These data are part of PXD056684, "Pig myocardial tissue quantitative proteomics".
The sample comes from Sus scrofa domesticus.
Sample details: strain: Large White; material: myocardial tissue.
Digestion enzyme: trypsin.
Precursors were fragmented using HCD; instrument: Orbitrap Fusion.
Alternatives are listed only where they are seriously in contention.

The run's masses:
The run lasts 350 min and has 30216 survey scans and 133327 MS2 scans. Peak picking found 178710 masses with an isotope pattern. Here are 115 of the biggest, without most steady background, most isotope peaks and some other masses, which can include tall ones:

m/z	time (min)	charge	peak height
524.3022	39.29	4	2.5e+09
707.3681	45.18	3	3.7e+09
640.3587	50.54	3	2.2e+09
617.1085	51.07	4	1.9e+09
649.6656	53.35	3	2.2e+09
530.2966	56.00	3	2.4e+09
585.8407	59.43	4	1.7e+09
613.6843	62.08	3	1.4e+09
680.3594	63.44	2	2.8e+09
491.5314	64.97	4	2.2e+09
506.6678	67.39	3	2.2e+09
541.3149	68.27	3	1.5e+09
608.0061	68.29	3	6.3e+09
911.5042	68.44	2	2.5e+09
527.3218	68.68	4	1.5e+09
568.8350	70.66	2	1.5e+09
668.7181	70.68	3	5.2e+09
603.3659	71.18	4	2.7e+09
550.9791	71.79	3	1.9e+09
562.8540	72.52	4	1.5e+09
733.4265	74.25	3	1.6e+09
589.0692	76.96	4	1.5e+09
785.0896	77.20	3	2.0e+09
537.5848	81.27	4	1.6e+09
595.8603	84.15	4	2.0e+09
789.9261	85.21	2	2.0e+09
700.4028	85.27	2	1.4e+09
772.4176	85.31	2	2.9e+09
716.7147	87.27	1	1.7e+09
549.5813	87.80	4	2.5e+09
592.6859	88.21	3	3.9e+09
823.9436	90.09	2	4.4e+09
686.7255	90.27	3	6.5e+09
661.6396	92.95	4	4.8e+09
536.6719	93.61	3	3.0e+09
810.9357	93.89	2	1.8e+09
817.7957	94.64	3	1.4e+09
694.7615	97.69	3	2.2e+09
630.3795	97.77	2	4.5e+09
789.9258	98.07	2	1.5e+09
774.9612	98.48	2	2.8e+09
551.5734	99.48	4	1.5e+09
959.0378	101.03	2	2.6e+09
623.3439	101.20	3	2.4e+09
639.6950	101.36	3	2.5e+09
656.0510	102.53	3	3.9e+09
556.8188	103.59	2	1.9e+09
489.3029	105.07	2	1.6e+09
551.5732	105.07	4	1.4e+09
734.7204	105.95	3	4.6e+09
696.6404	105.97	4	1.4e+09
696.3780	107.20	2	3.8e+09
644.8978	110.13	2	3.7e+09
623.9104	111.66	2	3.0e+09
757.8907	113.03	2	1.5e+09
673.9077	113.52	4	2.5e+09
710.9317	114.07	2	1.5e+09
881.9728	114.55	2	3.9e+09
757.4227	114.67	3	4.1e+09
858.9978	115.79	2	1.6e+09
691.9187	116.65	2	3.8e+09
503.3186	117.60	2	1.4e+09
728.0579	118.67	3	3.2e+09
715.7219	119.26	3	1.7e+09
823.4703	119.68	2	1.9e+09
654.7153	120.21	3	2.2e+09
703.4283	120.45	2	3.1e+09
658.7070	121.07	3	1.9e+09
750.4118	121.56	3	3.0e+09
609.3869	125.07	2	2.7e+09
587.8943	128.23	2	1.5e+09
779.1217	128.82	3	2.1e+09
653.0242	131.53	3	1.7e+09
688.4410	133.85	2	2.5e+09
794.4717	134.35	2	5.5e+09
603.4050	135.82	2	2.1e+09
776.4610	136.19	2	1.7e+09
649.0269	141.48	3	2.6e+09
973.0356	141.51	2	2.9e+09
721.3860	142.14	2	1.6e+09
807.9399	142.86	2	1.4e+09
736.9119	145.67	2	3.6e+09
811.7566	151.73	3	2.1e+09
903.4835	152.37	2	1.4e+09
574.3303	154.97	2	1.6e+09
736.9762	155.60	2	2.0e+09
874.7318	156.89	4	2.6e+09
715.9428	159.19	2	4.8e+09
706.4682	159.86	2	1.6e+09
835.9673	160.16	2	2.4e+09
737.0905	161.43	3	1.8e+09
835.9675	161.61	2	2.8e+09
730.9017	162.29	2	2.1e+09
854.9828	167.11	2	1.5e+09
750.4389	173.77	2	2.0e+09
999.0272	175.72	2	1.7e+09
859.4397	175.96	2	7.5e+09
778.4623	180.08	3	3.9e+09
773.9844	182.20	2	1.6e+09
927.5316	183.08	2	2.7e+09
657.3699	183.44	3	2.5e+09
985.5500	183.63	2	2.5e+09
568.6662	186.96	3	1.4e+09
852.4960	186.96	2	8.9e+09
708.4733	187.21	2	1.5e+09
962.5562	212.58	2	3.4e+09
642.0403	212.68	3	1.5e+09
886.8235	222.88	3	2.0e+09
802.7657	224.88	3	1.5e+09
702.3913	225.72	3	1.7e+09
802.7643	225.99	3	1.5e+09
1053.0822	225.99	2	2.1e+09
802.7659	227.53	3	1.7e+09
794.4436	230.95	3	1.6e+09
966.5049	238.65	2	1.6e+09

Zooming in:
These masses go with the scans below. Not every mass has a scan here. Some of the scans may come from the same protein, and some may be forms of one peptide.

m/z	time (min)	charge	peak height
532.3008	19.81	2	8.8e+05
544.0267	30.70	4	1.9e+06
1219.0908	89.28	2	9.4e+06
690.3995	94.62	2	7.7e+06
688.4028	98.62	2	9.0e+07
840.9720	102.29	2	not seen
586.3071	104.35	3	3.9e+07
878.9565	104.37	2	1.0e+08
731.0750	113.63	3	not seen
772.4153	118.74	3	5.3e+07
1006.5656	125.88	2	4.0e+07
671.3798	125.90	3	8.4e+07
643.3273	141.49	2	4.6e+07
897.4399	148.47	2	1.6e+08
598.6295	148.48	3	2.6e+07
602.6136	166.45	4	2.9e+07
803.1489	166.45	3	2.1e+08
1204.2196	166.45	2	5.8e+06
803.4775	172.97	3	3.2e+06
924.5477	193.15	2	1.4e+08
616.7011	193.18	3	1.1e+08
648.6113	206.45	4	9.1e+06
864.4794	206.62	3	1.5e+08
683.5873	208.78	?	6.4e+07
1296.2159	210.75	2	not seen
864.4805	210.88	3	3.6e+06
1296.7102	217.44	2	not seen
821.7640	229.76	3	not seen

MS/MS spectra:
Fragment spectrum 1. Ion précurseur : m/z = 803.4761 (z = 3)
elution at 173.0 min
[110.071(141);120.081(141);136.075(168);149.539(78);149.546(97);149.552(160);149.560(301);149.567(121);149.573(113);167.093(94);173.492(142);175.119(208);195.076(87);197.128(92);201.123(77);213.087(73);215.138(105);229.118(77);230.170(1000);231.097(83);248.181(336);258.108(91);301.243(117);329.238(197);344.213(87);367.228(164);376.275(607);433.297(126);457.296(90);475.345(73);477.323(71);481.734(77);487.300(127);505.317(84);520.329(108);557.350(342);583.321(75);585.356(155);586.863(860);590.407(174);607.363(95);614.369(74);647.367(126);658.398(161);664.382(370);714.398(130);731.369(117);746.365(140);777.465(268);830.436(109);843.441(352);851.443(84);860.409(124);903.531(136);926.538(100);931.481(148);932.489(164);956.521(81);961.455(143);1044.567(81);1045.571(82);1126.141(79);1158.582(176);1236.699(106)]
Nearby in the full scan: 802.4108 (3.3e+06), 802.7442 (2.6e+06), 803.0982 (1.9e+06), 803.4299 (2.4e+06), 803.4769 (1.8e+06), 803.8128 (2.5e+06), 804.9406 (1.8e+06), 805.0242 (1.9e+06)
Peaks accounted for:
376.275,y1 +K(tmt)
477.323,y2 +T
590.407,y3 +I
903.531,y6 +PTD
586.863,y8^2+ +LR
926.538,y15^2+
329.238,b1 +(tmt)-V
557.350,b3 +LD
658.398,b4 +T
1236.699,b10
344.213,y4-H2O^2+
301.243,a1
230.170,intact tag
Top hit: (tmt)-VLDTPGPVLN(deam)LRPTDITK(tmt), 90%
Protein: Titin (A0A8D1CN76)

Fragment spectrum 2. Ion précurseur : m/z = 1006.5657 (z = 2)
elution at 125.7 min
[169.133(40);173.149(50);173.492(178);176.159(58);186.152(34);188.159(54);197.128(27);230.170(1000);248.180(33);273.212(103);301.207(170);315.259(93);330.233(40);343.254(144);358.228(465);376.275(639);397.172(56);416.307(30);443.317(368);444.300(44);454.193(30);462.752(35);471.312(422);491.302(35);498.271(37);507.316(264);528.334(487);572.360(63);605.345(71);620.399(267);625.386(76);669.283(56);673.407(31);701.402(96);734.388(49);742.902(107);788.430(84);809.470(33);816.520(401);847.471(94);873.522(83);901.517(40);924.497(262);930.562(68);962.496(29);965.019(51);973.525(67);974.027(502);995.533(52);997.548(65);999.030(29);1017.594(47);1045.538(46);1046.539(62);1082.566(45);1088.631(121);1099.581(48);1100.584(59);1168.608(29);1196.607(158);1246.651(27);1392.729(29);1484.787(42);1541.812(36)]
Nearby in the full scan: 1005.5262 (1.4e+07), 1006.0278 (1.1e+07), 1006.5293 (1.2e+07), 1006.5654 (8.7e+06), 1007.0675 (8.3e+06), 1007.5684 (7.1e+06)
Peaks accounted for:
376.275,y1 +K(tmt)
507.316,y2 +M
620.399,y3 +L
816.520,y5 +PV
930.562,y6 +N
1017.594,y7 +S
1088.631,y8 +A
1484.787,y12
742.902,y12^2+
1541.812,y13 +G
301.207,b1 +(tmt)-A
358.228,b2 +G
471.312,b3 +I
528.334,b4 +G
625.386,b5 +P
809.470,b7 +PS
924.497,b8 +D
995.533,b9 +A
1082.566,b10 +S
1196.607,b11 +N
1392.729,b13 +PV
734.388,y12-NH3^2+
273.212,a1
330.233,a2
443.317,a3
1168.608,a11
169.133,internal PV-CO
197.128,internal PV
397.172,internal PPSD
230.170,intact tag
Top hit: (tmt)-AGIGPPSDASNPVLMK(tmt), 99%
Protein: Titin (A0A8D1CN76)

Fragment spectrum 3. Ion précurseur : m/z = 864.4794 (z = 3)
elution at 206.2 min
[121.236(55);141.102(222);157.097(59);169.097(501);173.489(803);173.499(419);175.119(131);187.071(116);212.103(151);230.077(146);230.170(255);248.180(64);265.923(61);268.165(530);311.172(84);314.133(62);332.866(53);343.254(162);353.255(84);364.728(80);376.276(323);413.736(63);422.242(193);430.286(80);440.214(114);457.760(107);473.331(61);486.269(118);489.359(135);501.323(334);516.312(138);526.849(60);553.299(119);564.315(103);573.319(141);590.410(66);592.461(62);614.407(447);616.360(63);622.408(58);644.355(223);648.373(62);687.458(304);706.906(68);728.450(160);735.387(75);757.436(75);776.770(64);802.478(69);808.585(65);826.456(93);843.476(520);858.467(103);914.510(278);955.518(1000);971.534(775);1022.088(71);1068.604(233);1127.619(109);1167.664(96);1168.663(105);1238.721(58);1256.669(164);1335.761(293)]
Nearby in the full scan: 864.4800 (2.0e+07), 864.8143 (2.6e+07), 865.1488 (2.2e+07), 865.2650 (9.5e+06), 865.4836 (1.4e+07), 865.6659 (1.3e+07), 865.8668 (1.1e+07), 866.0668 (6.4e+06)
Peaks accounted for:
175.119,y1 +R
516.312,y4 +IVE
858.467,y7 +NVE
955.518,y8 +P
1068.604,y9 +I
1167.664,y10 +V
1335.761,y12 +PA
343.254,b1 +(tmt)-I
430.286,b2 +S
501.323,b3 +A
614.407,b4 +I
728.450,b5 +N
843.476,b6 +D
914.510,b7 +A
971.534,b8 +G
1127.619,b10 +VG
1256.669,b11 +E
826.456,b6-NH3
473.331,a3
141.102,internal PA-CO
157.097,internal GV
169.097,internal PA
187.071,internal DA
212.103,internal PN
230.077,internal ND
268.165,internal PAV
311.172,internal PNV
440.214,internal PNVE
553.299,internal PNVEI
230.170,intact tag
1168.663,y10 M+1
Top hit: (tmt)-ISAINDAGVGEPAVIPNVEIVER, 99%
Protein: Titin (A0A8D1CN76)
Probable second peptide in the scan: (tmt)-NTAGAISAPSESTETIIC(cam)K(tmt)DEYEAPTIVLDPTIK(tmt)/5 at m/z 865.26, with y1 376.276, y2 489.359, b4 573.319, y3 590.410, b5 644.355, y4 687.458, b6 757.436

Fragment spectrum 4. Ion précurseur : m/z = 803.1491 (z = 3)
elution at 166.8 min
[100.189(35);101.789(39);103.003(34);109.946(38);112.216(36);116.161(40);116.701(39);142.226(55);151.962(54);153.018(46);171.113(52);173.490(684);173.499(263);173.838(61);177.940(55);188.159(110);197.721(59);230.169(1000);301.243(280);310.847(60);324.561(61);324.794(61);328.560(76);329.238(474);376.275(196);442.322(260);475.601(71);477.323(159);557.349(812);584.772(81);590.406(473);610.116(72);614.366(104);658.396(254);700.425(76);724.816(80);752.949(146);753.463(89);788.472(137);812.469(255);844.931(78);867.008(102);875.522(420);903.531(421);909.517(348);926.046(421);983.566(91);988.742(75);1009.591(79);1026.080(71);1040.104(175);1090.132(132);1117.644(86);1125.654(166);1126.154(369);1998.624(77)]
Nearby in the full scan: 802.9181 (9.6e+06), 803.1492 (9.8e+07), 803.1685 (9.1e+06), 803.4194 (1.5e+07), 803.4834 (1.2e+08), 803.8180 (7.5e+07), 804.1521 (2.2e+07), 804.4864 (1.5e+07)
Compared with scan 1, the neutral mass is about 0.98 Da lighter. The peaks in common include scan 1's b1, b3, b4, y1, y2, y3 and y6. Shifted by that mass, divided by the ion's charge: that scan's y15^2+ to 926.046.
Peaks accounted for:
376.275,y1 +K(tmt)
477.323,y2 +T
590.406,y3 +I
903.531,y6 +PTD
700.425,y10^2+
875.522,y14^2+
926.046,y15^2+ +T
983.566,y16^2+ +D
1040.104,y17^2+ +L
329.238,b1 +(tmt)-V
442.322,b2 +L
557.349,b3 +D
658.396,b4 +T
812.469,b6 +PG
909.517,b7 +P
752.949,b12^2+
788.472,y5-H2O
867.008,y14-NH3^2+
301.243,a1
230.169,intact tag
Top hit: (tmt)-VLDTPGPVLNLRPTDITK(tmt), 99%
Protein: Titin (A0A8D1CN76)

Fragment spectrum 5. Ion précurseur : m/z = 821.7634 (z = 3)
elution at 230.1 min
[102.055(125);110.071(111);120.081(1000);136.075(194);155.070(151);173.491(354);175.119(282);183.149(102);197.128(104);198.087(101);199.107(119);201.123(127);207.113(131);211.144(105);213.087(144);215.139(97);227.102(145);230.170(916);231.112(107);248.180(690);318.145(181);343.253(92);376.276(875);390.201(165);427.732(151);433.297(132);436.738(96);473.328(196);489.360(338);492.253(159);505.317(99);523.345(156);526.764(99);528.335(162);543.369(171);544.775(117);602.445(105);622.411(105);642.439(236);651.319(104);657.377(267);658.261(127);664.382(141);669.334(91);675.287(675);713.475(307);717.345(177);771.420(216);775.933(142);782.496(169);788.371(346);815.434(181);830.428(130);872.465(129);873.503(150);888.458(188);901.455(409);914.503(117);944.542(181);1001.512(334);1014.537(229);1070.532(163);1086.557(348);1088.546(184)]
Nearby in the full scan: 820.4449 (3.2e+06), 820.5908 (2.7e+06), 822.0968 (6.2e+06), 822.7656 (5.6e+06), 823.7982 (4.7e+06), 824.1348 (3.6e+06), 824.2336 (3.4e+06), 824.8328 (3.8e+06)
Peaks accounted for:
175.119,y1 +R
675.287,y5
788.371,y6 +I
901.455,y7 +I
1014.537,y8 +L
528.335,b3 +(tmt)-ANI
657.377,b4 +E
771.420,b5 +N
872.465,b6 +T
1001.512,b7 +E
1088.546,b8 +S
658.261,y5-NH3
1070.532,b8-H2O
102.055,E immonium
120.081,F immonium
230.170,intact tag
Top hit: (tmt)-ANIENTESFTLLIIPEC(cam)NR, 99%
Protein: Titin (A0A8D1CN76)
Probable second peptide in the scan: (tmt)-VLTVAC(cam)AFTGEPTPEITWSR/3 at m/z 822.09, with b3 543.369, b4 642.439, b5 713.475, b6 873.503, y7 888.458, b7 944.542, y9 1086.557

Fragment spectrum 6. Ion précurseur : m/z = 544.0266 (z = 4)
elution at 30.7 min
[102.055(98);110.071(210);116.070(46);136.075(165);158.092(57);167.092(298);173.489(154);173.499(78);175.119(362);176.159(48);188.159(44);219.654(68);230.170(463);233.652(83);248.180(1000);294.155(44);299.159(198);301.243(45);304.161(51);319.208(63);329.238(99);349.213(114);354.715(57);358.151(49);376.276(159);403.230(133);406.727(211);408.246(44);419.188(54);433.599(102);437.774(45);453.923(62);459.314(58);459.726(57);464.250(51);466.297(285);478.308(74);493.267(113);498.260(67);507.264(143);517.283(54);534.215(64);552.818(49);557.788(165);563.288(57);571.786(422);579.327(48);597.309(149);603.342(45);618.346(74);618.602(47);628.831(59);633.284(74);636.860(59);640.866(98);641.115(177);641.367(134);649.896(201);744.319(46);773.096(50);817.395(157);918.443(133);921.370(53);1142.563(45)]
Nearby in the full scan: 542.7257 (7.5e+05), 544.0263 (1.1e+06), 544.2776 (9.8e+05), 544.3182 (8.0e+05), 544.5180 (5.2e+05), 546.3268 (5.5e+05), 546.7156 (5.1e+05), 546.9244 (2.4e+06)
Peaks accounted for:
175.119,y1 +R
304.161,y2 +E
403.230,y3 +V
597.309,y4 +H(cam)
299.159,y4^2+
817.395,y6 +GY
918.443,y7 +T
459.726,y7^2+
349.213,b4^2+
406.727,b5^2+ +D
507.264,b8^2+ +GGS
1142.563,b9 +E
571.786,b9^2+
158.092,y1-NH3
466.297,b2-NH3
233.652,b2-NH3^2+
498.260,b8-H2O^2+
102.055,E immonium
110.071,H immonium
136.075,Y immonium
230.170,intact tag
Top hit: (tmt)-RPVDDGGSEITGYH(cam)VER, 90%
Protein: Titin (A0A8D1CN76)

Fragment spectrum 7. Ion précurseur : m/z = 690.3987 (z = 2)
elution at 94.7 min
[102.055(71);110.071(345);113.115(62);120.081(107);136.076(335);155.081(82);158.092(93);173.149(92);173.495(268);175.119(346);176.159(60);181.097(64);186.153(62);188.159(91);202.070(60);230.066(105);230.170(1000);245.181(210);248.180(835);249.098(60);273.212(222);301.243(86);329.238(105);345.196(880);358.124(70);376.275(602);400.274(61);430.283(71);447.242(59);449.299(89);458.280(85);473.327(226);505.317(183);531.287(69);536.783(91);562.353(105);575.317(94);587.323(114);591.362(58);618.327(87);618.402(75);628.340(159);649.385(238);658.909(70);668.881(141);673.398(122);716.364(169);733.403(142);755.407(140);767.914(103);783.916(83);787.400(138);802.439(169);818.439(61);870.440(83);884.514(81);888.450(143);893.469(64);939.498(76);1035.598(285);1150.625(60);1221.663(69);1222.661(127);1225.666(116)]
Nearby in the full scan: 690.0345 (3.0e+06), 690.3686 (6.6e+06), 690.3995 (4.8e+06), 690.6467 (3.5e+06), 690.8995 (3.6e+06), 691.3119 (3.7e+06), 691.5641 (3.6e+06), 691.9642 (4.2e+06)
Peaks accounted for:
376.275,y1 +K(tmt)
562.353,y2 +W
649.385,y3 +S
1035.598,y7
345.196,b1 +(tmt)-N(deam)
618.327,b4 +TAT
818.439,b6 +IS
230.170,intact tag
Top hit: (tmt)-N(deam)TATISWK(tmt), 99%
Protein: Titin (A0A8D1CN76)

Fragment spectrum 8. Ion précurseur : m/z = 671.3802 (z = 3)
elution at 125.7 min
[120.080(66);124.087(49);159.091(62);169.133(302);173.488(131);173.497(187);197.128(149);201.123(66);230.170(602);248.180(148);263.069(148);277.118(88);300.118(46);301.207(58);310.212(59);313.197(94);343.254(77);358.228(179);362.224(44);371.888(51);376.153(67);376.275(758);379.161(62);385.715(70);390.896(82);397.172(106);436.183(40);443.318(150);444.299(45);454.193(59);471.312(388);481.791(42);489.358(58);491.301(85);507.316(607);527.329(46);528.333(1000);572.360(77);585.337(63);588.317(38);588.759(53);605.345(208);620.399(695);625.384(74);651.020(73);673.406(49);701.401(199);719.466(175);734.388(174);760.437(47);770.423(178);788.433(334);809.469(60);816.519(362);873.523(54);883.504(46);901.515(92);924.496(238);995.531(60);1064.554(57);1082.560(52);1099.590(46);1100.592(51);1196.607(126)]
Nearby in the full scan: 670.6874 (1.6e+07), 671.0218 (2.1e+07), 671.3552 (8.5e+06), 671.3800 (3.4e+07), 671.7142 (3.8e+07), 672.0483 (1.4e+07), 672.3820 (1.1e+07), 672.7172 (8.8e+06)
Same neutral mass as scan 2, in a different charge state and at about the same time. The peaks in common include that scan's b8, b9, b10, b11, y1, y2, y3 and y5.
Peaks accounted for:
376.275,y1 +K(tmt)
507.316,y2 +M
620.399,y3 +L
719.466,y4 +V
816.519,y5 +P
301.207,b1 +(tmt)-A
358.228,b2 +G
471.312,b3 +I
528.333,b4 +G
625.384,b5 +P
809.469,b7 +PS
924.496,b8 +D
995.531,b9 +A
1082.560,b10 +S
1196.607,b11 +N
734.388,y12-NH3^2+
1064.554,b10-H2O
443.318,a3
169.133,internal PV-CO
197.128,internal PV
300.118,internal PSD
310.212,internal PVL
397.172,internal PPSD
230.170,intact tag
Top hit: (tmt)-AGIGPPSDASNPVLMK(tmt), 99%
Protein: Titin (A0A8D1CN76)

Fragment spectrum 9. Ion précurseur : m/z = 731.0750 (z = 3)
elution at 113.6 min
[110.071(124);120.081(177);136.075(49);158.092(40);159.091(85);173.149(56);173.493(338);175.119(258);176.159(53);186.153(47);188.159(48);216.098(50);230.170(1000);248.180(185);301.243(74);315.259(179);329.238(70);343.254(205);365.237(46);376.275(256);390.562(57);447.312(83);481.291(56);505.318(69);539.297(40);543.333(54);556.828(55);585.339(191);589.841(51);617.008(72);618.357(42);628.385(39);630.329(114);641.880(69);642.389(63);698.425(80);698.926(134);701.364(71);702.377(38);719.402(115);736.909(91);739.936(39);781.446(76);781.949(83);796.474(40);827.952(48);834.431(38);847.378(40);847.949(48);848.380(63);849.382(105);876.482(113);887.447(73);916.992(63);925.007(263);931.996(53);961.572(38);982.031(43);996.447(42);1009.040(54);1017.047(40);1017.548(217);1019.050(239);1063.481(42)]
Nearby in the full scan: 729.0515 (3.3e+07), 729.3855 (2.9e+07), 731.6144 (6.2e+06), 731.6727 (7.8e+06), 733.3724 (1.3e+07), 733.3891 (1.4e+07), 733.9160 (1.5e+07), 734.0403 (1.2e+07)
Peaks accounted for:
175.119,y1 +R
618.357,y6
719.402,y7 +T
834.431,y8 +D
781.446,y12^2+
931.996,y15^2+ +GED
329.238,b1 +(tmt)-V
630.329,b4 +GED
701.364,b5 +A
887.447,b6 +W
736.909,b9^2+ +IK(tmt)D
916.992,b13^2+
158.092,y1-NH3
702.377,y7-NH3
301.243,a1
159.091,W immonium
230.170,intact tag
781.949,y12^2+ M+1
Top hit: (tmt)-VGEDAWIK(tmt)DTTGTALR, 99%
Protein: Titin (A0A8D1CN76)

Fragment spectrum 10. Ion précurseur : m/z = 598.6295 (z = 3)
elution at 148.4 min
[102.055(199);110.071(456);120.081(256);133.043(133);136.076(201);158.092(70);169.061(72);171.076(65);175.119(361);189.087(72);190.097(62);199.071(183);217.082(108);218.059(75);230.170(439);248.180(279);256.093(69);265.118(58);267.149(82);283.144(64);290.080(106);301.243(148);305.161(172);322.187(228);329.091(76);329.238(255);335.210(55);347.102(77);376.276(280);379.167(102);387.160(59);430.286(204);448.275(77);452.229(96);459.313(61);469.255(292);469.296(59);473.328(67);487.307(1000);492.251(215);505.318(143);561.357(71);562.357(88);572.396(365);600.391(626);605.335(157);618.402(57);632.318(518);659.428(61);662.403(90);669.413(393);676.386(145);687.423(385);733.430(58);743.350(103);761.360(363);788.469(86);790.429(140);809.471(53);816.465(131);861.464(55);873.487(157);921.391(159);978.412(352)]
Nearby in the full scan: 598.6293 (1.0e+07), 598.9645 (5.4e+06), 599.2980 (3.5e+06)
Peaks accounted for:
175.119,y1 +R
322.187,y2 +F
469.255,y3 +F
632.318,y4 +Y
761.360,y5 +E
921.391,y6 +C(cam)
978.412,y7 +G
329.238,b1 +(tmt)-V
430.286,b2 +T
487.307,b3 +G
600.391,b4 +L
687.423,b5 +S
816.465,b6 +E
873.487,b7 +G
158.092,y1-NH3
305.161,y2-NH3
452.229,y3-NH3
743.350,y5-H2O
469.296,b3-H2O
669.413,b5-H2O
301.243,a1
459.313,a3
572.396,a4
659.428,a5
788.469,a6
189.087,internal SE-CO
199.071,internal SE-H2O
217.082,internal SE
218.059,internal GC(cam)
290.080,internal C(cam)E
329.091,internal EGC(cam)-H2O
347.102,internal EGC(cam)
102.055,E immonium
120.081,F immonium
133.043,C(cam) immonium
136.076,Y immonium
230.170,intact tag
Top hit: (tmt)-VTGLSEGC(cam)EYFFR, 99%
Protein: Titin (A0A8D1CN76)
Probable second peptide in the scan: (tmt)-AFLDNAAEDLEK(tmt)/3 at m/z 598.66, with y1 376.276, b2 448.275, y2 505.318, b3 561.357, y3 618.402, b4 676.386, y4 733.430, b5 790.429, b6 861.464

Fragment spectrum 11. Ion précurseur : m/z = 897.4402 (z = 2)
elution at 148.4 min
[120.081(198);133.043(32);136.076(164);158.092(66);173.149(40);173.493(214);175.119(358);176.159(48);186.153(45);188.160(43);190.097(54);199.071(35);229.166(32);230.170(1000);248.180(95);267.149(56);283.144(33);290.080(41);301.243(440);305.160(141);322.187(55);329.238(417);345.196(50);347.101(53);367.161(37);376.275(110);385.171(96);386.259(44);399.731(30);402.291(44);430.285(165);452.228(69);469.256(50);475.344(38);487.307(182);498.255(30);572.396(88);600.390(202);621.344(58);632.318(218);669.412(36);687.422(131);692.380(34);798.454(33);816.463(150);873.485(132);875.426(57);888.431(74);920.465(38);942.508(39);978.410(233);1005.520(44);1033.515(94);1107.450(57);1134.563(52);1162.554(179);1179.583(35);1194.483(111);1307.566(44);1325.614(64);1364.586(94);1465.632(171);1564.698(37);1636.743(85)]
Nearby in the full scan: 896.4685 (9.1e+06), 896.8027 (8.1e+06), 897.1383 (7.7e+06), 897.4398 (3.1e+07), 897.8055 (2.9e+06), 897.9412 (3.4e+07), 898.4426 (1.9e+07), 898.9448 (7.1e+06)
The same neutral mass as scan 10, at another charge and at about the same time. The peaks in common include scan 10's b5, b6, b7, y1, y2, y3, y4 and y7.
Peaks accounted for:
175.119,y1 +R
322.187,y2 +F
469.256,y3 +F
632.318,y4 +Y
978.410,y7 +GC(cam)E
1107.450,y8 +E
1194.483,y9 +S
1307.566,y10 +L
1364.586,y11 +G
1465.632,y12 +T
329.238,b1 +(tmt)-V
430.285,b2 +T
487.307,b3 +G
600.390,b4 +L
687.422,b5 +S
816.463,b6 +E
873.485,b7 +G
1033.515,b8 +C(cam)
1162.554,b9 +E
1325.614,b10 +Y
158.092,y1-NH3
305.160,y2-NH3
452.228,y3-NH3
669.412,b5-H2O
798.454,b6-H2O
301.243,a1
402.291,a2
572.396,a4
1005.520,a8
1134.563,a9
888.431,parent-H2O^2+
290.080,internal C(cam)E
347.101,internal EGC(cam)
120.081,F immonium
133.043,C(cam) immonium
136.076,Y immonium
230.170,intact tag
Top hit: (tmt)-VTGLSEGC(cam)EYFFR, 99%
Protein: Titin (A0A8D1CN76)

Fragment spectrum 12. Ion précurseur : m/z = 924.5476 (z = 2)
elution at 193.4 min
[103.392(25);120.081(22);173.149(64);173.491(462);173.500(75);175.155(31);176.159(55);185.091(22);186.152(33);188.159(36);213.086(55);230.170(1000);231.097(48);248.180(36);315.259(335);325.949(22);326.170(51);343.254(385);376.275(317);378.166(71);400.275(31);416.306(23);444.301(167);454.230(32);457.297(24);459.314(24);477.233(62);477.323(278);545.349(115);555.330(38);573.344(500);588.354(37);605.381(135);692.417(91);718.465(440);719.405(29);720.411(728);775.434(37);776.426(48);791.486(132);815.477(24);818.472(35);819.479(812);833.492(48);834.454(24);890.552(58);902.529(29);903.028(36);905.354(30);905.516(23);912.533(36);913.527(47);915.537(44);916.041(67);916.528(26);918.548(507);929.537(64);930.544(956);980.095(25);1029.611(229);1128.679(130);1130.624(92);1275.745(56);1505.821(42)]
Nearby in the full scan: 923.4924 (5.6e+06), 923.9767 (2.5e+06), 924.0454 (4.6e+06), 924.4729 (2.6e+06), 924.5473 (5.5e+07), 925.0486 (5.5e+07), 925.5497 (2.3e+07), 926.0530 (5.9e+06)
Peaks accounted for:
376.275,y1 +K(tmt)
477.323,y2 +T
605.381,y3 +Q
718.465,y4 +L
833.492,y5 +D
930.544,y6 +P
1029.611,y7 +V
1128.679,y8 +V
1275.745,y9 +F
343.254,b1 +(tmt)-I
444.301,b2 +T
573.344,b3 +E
720.411,b4 +F
819.479,b5 +V
918.548,b6 +V
1130.624,b8 +PD
459.314,y2-H2O
588.354,y3-NH3
815.477,y5-H2O
912.533,y6-H2O
555.330,b3-H2O
315.259,a1
416.306,a2
545.349,a3
692.417,a4
791.486,a5
890.552,a6
915.537,parent-H2O^2+
916.041,parent-NH3^2+
185.091,internal PD-CO
213.086,internal PD
231.097,internal TE
326.170,internal PDL
378.166,internal TEF
454.230,internal PDLQ
477.233,internal TEFV
120.081,F immonium
230.170,intact tag
Top hit: (tmt)-ITEFVVPDLQTK(tmt), 99%
Protein: Titin (A0A8D1CN76)

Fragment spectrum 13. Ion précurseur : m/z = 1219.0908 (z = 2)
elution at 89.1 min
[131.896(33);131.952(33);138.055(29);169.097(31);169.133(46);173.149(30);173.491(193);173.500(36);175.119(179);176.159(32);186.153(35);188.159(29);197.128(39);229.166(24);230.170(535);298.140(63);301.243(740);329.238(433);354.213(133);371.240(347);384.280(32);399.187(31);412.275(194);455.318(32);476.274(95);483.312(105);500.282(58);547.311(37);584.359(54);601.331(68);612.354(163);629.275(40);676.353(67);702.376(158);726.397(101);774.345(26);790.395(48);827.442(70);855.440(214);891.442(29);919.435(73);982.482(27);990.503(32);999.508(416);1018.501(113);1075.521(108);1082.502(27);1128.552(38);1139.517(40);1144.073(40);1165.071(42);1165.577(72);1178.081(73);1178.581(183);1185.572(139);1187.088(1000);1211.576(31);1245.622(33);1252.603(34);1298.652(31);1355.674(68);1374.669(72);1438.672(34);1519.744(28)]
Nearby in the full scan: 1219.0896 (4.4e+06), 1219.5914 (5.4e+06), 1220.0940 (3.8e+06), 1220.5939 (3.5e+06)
Peaks accounted for:
175.119,y1 +R
371.240,y3 +PV
500.282,y4 +E
601.331,y5 +T
702.376,y6 +T
999.508,y9 +PAE
1128.552,y10 +E
1185.572,y11 +G
1298.652,y12 +I
1355.674,y13 +G
329.238,b1 +(tmt)-V
476.274,b2 +M(ox)
547.311,b3 +A
676.353,b4 +E
790.395,b5 +N
919.435,b6 +E
1082.502,b7 +Y
1139.517,b8 +G
1252.603,b9 +I
1438.672,b11 +GE
354.213,y3-NH3
982.482,y9-NH3
412.275,b2-CH4SO
483.312,b3-CH4SO
612.354,b4-CH4SO
726.397,b5-CH4SO
855.440,b6-CH4SO
1018.501,b7-CH4SO
1075.521,b8-CH4SO
1245.622,b10-CH4SO
1374.669,b11-CH4SO
301.243,a1
891.442,a6
1187.088,parent-CH4SO^2+
169.097,internal PA
169.133,internal PV-CO
197.128,internal PV
298.140,internal EPA
399.187,internal PAET
629.275,internal PAETTE
230.170,intact tag
Top hit: (tmt)-VM(ox)AENEYGIGEPAETTEPVR, 99%
Protein: Titin (A0A8D1CN76)

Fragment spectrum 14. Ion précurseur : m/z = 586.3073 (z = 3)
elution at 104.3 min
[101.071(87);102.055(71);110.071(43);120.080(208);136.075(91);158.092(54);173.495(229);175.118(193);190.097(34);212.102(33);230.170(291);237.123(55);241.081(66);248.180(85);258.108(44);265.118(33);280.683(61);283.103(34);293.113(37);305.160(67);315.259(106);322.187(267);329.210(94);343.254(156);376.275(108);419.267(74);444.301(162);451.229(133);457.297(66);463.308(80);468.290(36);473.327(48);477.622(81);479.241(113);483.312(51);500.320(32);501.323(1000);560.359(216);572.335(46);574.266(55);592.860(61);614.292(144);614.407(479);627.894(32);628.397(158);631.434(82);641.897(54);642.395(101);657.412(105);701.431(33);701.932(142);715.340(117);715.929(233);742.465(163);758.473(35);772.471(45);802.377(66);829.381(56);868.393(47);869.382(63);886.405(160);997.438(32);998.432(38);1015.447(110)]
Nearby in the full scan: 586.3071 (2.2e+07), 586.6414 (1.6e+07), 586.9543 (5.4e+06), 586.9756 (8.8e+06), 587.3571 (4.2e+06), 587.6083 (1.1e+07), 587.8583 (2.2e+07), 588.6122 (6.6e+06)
Peaks accounted for:
175.118,y1 +R
322.187,y2 +F
451.229,y3 +E
614.292,y4 +Y
715.340,y5 +T
829.381,y6 +N
886.405,y7 +G
1015.447,y8 +E
343.254,b1 +(tmt)-I
444.301,b2 +T
501.323,b3 +G
614.407,b4 +L
742.465,b5 +Q
158.092,y1-NH3
305.160,y2-NH3
868.393,y7-H2O
869.382,y7-NH3
997.438,y8-H2O
483.312,b3-H2O
315.259,a1
473.327,a3
237.123,internal TY-CO
258.108,internal QE
265.118,internal TY
293.113,internal YE
101.071,Q immonium
102.055,E immonium
120.080,F immonium
136.075,Y immonium
230.170,intact tag
Top hit: (tmt)-ITGLQEGNTYEFR, 99%
Protein: Titin (A0A8D1CN76)

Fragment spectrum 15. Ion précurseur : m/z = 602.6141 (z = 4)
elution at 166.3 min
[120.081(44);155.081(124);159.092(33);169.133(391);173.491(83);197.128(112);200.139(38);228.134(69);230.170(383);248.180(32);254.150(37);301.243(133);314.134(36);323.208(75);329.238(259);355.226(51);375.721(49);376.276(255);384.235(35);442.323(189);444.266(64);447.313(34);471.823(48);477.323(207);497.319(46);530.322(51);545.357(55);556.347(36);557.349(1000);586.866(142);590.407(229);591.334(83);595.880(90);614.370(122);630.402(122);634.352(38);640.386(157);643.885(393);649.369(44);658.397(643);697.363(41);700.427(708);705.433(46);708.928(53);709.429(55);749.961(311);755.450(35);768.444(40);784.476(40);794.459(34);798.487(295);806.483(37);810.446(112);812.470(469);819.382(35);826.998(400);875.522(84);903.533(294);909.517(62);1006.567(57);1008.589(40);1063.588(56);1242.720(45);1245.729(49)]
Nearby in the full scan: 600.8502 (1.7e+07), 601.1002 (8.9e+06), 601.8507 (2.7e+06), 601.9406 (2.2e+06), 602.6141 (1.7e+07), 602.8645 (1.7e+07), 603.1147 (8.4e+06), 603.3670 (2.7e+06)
Same neutral mass as scan 4, at another charge and at about the same time. Shared peaks include that scan's b6, b7, y1, y2, y3, y6, y10^2+ and y14^2+.
Peaks accounted for:
376.276,y1 +K(tmt)
477.323,y2 +T
590.407,y3 +I
705.433,y4 +D
806.483,y5 +T
903.533,y6 +P
530.322,y7^2+ +R
586.866,y8^2+ +L
643.885,y9^2+ +N
700.427,y10^2+ +L
749.961,y11^2+ +V
798.487,y12^2+ +P
826.998,y13^2+ +G
875.522,y14^2+ +P
329.238,b1 +(tmt)-V
442.323,b2 +L
557.349,b3 +D
658.397,b4 +T
755.450,b5 +P
812.470,b6 +G
909.517,b7 +P
1008.589,b8 +V
640.386,b4-H2O
794.459,b6-H2O
301.243,a1
630.402,a4
784.476,a6
155.081,internal PG
169.133,internal PV-CO
197.128,internal PV
200.139,internal LN-CO
228.134,internal LN
254.150,internal GPV
314.134,internal DTP
384.235,internal NLR
497.319,internal LNLR
230.170,intact tag
Top hit: (tmt)-VLDTPGPVLNLRPTDITK(tmt), 99%
Protein: Titin (A0A8D1CN76)

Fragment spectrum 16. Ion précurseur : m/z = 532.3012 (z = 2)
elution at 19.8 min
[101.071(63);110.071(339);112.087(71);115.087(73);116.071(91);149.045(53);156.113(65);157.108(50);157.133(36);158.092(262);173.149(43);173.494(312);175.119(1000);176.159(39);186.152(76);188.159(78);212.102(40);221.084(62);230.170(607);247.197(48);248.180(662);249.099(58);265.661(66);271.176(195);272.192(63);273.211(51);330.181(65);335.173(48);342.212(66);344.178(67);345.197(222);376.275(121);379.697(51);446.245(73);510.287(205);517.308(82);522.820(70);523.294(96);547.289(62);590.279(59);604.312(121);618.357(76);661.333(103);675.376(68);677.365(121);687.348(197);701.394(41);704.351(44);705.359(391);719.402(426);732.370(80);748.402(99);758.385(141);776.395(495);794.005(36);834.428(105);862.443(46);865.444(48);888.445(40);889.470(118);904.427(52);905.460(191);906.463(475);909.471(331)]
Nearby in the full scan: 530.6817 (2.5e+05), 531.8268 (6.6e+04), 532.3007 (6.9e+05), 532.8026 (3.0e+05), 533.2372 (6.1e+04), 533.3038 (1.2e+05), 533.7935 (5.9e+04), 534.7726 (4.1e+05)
Compared with scan 9, this peptide measures about 1127.62 Da lighter. The peaks in common include that scan's y1, y6 and y7.
Peaks accounted for:
175.119,y1 +R
517.308,y5
618.357,y6 +T
719.402,y7 +T
345.197,b1 +(tmt)-D
446.245,b2 +T
547.289,b3 +T
604.312,b4 +G
705.359,b5 +T
776.395,b6 +A
157.108,y1-H2O
158.092,y1-NH3
271.176,y2-NH3
342.212,y3-NH3
701.394,y7-H2O
687.348,b5-H2O
758.385,b6-H2O
677.365,a5
748.402,a6
523.294,parent-H2O^2+
112.087,R-NH3 immonium
230.170,intact tag
Top hit: (tmt)-DTTGTALR, 99%
Protein: Titin (A0A8D1CN76)

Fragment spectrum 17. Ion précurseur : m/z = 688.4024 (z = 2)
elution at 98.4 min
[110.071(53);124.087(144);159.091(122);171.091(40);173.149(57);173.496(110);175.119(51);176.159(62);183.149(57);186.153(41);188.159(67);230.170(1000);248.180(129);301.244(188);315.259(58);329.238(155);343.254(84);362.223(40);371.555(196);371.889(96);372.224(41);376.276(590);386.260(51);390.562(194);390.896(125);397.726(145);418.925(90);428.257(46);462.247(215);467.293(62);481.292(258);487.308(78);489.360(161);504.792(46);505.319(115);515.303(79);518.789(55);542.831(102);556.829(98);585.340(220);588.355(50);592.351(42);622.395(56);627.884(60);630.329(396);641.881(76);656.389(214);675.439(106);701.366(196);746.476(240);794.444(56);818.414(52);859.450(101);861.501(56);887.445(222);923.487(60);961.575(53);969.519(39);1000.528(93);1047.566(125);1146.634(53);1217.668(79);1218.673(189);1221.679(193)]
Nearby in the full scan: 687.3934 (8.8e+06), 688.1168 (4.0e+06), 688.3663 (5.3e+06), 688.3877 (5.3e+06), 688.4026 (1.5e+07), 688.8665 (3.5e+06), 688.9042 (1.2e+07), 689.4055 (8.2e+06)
Against scan 9, this peptide measures about 815.41 Da lighter. Recurring here: that scan's b1, b4, b5 and b6.
Peaks accounted for:
376.276,y1 +K(tmt)
489.360,y2 +I
675.439,y3 +W
746.476,y4 +A
861.501,y5 +D
1047.566,y7 +GE
329.238,b1 +(tmt)-V
386.260,b2 +G
515.303,b3 +E
630.329,b4 +D
701.366,b5 +A
887.445,b6 +W
1000.528,b7 +I
301.244,a1
487.308,a3
859.450,a6
159.091,W immonium
230.170,intact tag
Top hit: (tmt)-VGEDAWIK(tmt), 99%
Protein: Titin (A0A8D1CN76)

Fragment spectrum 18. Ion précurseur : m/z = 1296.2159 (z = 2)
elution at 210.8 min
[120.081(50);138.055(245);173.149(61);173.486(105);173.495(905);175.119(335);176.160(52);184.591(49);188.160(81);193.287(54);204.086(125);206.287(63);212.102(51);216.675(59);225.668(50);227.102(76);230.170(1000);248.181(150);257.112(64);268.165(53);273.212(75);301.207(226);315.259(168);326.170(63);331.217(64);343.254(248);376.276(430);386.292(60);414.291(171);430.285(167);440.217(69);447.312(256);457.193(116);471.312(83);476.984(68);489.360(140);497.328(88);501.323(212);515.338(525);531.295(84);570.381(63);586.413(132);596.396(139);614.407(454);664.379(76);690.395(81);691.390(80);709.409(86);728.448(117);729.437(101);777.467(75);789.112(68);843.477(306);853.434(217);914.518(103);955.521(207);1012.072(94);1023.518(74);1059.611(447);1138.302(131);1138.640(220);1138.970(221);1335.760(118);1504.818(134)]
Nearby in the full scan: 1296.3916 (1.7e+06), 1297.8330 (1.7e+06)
Same neutral mass as scan 3, in a different charge state, but 5 min later. Recurring here: scan 3's b3, b4, b5, b6, b7, y1, y8 and y12.
Peaks accounted for:
175.119,y1 +R
955.521,y8
1335.760,y12
343.254,b1 +(tmt)-I
430.285,b2 +S
501.323,b3 +A
614.407,b4 +I
728.448,b5 +N
843.477,b6 +D
914.518,b7 +A
596.396,b4-H2O
315.259,a1
586.413,a4
268.165,internal PAV
440.217,internal PNVE
230.170,intact tag
Top hit: (tmt)-ISAINDAGVGEPAVIPNVEIVER, 90%
Protein: Titin (A0A8D1CN76)

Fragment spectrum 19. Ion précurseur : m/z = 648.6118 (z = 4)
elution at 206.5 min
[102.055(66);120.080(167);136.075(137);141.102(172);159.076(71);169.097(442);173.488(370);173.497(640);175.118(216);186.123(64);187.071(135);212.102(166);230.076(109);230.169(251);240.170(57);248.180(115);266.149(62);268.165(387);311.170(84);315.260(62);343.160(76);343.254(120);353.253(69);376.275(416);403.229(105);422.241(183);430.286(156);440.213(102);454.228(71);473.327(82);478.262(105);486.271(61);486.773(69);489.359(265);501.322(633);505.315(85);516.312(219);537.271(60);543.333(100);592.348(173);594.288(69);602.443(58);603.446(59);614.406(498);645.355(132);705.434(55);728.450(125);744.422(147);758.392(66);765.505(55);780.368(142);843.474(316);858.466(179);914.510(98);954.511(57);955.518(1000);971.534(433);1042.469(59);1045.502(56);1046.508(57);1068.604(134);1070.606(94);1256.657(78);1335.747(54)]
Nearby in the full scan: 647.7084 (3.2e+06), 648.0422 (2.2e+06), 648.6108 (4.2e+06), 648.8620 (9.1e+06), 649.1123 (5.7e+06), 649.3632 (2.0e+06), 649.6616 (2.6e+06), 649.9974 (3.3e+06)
The same neutral mass as scan 18, at another charge, but 4 min earlier. The peaks in common include that scan's b2, b3, b4, b5, b6, b7, y1 and y8.
Peaks accounted for:
175.118,y1 +R
403.229,y3 +VE
516.312,y4 +I
645.355,y5 +E
744.422,y6 +V
858.466,y7 +N
955.518,y8 +P
478.262,y8^2+
1068.604,y9 +I
343.254,b1 +(tmt)-I
430.286,b2 +S
501.322,b3 +A
614.406,b4 +I
728.450,b5 +N
843.474,b6 +D
914.510,b7 +A
971.534,b8 +G
1070.606,b9 +V
1256.657,b11 +GE
954.511,b8-NH3
315.260,a1
473.327,a3
141.102,internal PA-CO
159.076,internal SA
169.097,internal PA
187.071,internal DA
212.102,internal PN
230.076,internal ND
268.165,internal PAV
311.170,internal PNV
343.160,internal IND
440.213,internal PNVE
102.055,E immonium
230.169,intact tag
Top hit: (tmt)-ISAINDAGVGEPAVIPNVEIVER, 99%
Protein: Titin (A0A8D1CN76)

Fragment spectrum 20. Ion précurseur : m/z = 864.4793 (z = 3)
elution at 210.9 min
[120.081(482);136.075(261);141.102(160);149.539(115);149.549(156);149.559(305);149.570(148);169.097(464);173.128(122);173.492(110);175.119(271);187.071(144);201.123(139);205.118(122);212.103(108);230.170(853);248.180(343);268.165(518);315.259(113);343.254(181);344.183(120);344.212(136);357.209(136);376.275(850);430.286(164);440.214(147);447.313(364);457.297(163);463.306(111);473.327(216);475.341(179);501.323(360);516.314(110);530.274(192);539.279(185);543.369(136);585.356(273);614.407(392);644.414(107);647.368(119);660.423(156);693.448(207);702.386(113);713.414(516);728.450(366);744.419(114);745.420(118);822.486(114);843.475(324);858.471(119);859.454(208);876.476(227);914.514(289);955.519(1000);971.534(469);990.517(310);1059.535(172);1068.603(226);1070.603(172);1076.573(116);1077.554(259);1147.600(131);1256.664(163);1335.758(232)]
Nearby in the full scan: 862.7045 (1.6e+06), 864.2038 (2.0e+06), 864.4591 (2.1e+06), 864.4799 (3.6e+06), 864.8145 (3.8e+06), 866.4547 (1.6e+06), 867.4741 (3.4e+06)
Same precursor as scan 3, but 5 min later. Recurring here: that scan's b8, b11, y1, y4, y7, y8, y9 and y12.
Peaks accounted for:
175.119,y1 +R
516.314,y4 +IVE
744.419,y6 +VE
858.471,y7 +N
955.519,y8 +P
1068.603,y9 +I
1335.758,y12 +PAV
343.254,b1 +(tmt)-I
430.286,b2 +S
501.323,b3 +A
614.407,b4 +I
728.450,b5 +N
843.475,b6 +D
914.514,b7 +A
971.534,b8 +G
1070.603,b9 +V
1256.664,b11 +GE
315.259,a1
473.327,a3
268.165,internal PAV
440.214,internal PNVE
230.170,intact tag
Top hit: (tmt)-ISAINDAGVGEPAVIPNVEIVER, 99%
Protein: Titin (A0A8D1CN76)

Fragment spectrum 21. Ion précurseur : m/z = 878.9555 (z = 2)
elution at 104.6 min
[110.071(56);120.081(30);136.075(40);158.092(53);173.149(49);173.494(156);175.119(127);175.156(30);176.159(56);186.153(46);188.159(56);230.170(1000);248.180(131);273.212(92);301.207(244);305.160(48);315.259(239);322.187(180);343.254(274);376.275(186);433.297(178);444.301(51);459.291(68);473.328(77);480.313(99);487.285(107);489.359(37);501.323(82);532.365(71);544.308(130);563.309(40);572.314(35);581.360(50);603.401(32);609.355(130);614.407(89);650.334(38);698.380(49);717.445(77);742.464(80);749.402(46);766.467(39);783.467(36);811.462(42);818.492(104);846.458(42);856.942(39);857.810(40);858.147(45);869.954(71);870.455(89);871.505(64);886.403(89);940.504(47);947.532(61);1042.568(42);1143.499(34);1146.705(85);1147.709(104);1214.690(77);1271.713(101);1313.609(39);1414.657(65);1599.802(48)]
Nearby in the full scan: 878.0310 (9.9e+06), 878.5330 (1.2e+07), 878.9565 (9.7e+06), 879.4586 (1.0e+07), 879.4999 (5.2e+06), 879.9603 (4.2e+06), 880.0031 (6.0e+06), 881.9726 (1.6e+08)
Same neutral mass as scan 14, at another charge and at about the same time. Shared peaks include that scan's b1, b2, b3, b4, b5, y1, y2 and y7.
Peaks accounted for:
175.119,y1 +R
322.187,y2 +F
886.403,y7
1143.499,y9 +QE
1313.609,y11 +GL
1414.657,y12 +T
343.254,b1 +(tmt)-I
444.301,b2 +T
501.323,b3 +G
614.407,b4 +L
742.464,b5 +Q
871.505,b6 +E
1042.568,b8 +GN
158.092,y1-NH3
305.160,y2-NH3
315.259,a1
473.328,a3
869.954,parent-H2O^2+
120.081,F immonium
136.075,Y immonium
230.170,intact tag
870.455,parent-H2O^2+ M+1
Top hit: (tmt)-ITGLQEGNTYEFR, 99%
Protein: Titin (A0A8D1CN76)
Probable second peptide in the scan: (tmt)-AWGPGLETGQVGK(tmt)/2 at m/z 879.50, with y1 376.275, y2 433.297, b2 487.285, y3 532.365, b3 544.308, b5 698.380, y5 717.445, b6 811.462, y6 818.492, b7 940.504, y7 947.532, y10 1214.690, y11 1271.713

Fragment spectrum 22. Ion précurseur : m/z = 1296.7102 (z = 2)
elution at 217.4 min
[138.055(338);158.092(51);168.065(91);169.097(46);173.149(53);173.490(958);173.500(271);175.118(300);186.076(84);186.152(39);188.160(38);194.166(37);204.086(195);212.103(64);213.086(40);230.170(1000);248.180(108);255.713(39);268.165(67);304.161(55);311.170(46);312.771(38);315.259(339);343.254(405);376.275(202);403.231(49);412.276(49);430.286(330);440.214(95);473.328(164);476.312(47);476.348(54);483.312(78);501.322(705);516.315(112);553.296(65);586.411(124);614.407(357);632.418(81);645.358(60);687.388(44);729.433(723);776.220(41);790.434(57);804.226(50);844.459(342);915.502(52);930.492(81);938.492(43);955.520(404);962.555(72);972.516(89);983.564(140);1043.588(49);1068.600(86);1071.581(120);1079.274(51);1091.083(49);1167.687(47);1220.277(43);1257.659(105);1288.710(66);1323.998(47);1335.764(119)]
Relative to scan 19, the neutral mass is about 0.99 Da heavier. Shared peaks include scan 19's b3, b4, y1, y3, y4, y5, y8 and y9. Moved by the same mass: that scan's b5 to 729.433, b6 to 844.459, b7 to 915.502, b8 to 972.516, b9 to 1071.581.
Peaks accounted for:
175.118,y1 +R
304.161,y2 +E
403.231,y3 +V
516.315,y4 +I
645.358,y5 +E
955.520,y8 +PNV
1068.600,y9 +I
1167.687,y10 +V
1335.764,y12 +PA
343.254,b1 +(tmt)-I
430.286,b2 +S
501.322,b3 +A
614.407,b4 +I
729.433,b5 +N(deam)
844.459,b6 +D
915.502,b7 +A
972.516,b8 +G
1071.581,b9 +V
1257.659,b11 +GE
158.092,y1-NH3
938.492,y8-NH3
412.276,b2-H2O
483.312,b3-H2O
315.259,a1
473.328,a3
586.411,a4
1043.588,a9
169.097,internal PA
212.103,internal PN
268.165,internal PAV
311.170,internal PNV
440.214,internal PNVE
553.296,internal PNVEI
230.170,intact tag
Top hit: (tmt)-ISAIN(deam)DAGVGEPAVIPNVEIVER, 99%
Protein: Titin (A0A8D1CN76)

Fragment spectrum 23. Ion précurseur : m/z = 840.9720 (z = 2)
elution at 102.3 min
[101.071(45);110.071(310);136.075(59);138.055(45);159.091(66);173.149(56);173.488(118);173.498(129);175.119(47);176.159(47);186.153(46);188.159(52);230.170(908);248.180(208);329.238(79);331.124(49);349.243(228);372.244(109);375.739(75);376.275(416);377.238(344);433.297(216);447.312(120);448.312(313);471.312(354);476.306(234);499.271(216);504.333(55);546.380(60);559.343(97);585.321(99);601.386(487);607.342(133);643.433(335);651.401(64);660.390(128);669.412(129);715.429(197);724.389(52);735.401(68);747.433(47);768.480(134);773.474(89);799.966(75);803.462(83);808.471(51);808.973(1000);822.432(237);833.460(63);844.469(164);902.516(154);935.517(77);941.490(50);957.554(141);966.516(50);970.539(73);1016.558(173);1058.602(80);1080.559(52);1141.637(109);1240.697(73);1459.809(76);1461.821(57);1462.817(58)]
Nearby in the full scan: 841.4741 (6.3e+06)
Peaks accounted for:
376.275,y1 +K(tmt)
433.297,y2 +G
504.333,y3 +A
601.386,y4 +P
715.429,y5 +N
844.469,y6 +E
957.554,y7 +I
1058.602,y8 +T
377.238,b1 +(tmt)-F
476.306,b2 +V
724.389,b4 +M(ox)T
966.516,b6 +IE
1080.559,b7 +N
1141.637,y9-CH4SO
559.343,b3-CH4SO
660.390,b4-CH4SO
773.474,b5-CH4SO
902.516,b6-CH4SO
1016.558,b7-CH4SO
349.243,a1
448.312,a2
808.973,parent-CH4SO^2+
230.170,intact tag
Top hit: (tmt)-FVM(ox)TIENPAGK(tmt), 99%
Protein: Titin (A0A8D1CN76)

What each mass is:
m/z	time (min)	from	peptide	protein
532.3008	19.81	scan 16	(tmt)-DTTGTALR	Titin (A0A8D1CN76)
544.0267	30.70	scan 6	(tmt)-RPVDDGGSEITGYH(cam)VER	Titin (A0A8D1CN76)
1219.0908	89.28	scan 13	(tmt)-VM(ox)AENEYGIGEPAETTEPVR	Titin (A0A8D1CN76)
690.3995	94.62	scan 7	(tmt)-N(deam)TATISWK(tmt)	Titin (A0A8D1CN76)
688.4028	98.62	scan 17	(tmt)-VGEDAWIK(tmt)	Titin (A0A8D1CN76)
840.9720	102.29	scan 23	(tmt)-FVM(ox)TIENPAGK(tmt)	Titin (A0A8D1CN76)
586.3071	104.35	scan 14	(tmt)-ITGLQEGNTYEFR	Titin (A0A8D1CN76)
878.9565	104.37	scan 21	(tmt)-ITGLQEGNTYEFR	Titin (A0A8D1CN76)
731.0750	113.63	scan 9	(tmt)-VGEDAWIK(tmt)DTTGTALR	Titin (A0A8D1CN76)
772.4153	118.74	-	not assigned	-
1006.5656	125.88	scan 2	(tmt)-AGIGPPSDASNPVLMK(tmt)	Titin (A0A8D1CN76)
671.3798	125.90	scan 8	(tmt)-AGIGPPSDASNPVLMK(tmt)	Titin (A0A8D1CN76)
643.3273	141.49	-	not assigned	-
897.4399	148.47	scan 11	(tmt)-VTGLSEGC(cam)EYFFR	Titin (A0A8D1CN76)
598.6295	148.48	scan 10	(tmt)-VTGLSEGC(cam)EYFFR	Titin (A0A8D1CN76)
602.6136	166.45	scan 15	(tmt)-VLDTPGPVLNLRPTDITK(tmt)	Titin (A0A8D1CN76)
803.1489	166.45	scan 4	(tmt)-VLDTPGPVLNLRPTDITK(tmt)	Titin (A0A8D1CN76)
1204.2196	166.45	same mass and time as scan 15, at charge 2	(tmt)-VLDTPGPVLNLRPTDITK(tmt)	Titin (A0A8D1CN76)
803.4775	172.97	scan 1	(tmt)-VLDTPGPVLN(deam)LRPTDITK(tmt)	Titin (A0A8D1CN76)
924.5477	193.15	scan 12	(tmt)-ITEFVVPDLQTK(tmt)	Titin (A0A8D1CN76)
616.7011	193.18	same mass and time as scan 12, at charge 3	(tmt)-ITEFVVPDLQTK(tmt)	Titin (A0A8D1CN76)
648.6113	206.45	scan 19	(tmt)-ISAINDAGVGEPAVIPNVEIVER	Titin (A0A8D1CN76)
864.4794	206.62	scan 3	(tmt)-ISAINDAGVGEPAVIPNVEIVER	Titin (A0A8D1CN76)
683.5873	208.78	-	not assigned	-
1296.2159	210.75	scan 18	(tmt)-ISAINDAGVGEPAVIPNVEIVER	Titin (A0A8D1CN76)
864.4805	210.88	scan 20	(tmt)-ISAINDAGVGEPAVIPNVEIVER	Titin (A0A8D1CN76)
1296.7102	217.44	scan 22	(tmt)-ISAIN(deam)DAGVGEPAVIPNVEIVER	Titin (A0A8D1CN76)
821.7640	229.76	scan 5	(tmt)-ANIENTESFTLLIIPEC(cam)NR	Titin (A0A8D1CN76)

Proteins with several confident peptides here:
- Scans 1, 2, 3, 4, 5, 6, 7, 8, 9, 10, 11, 12, 13, 14, 15, 16, 17, 18, 19, 20, 21, 22 and 23: 14 peptides of Titin (A0A8D1CN76). These scans cover residues 14183-14207, 14230-14242, 14249-14264, 14311-14338, 14345-14367, 14418-14436, 14442-14452, 14461-14478 and 14525-14557 of its 27023 residues.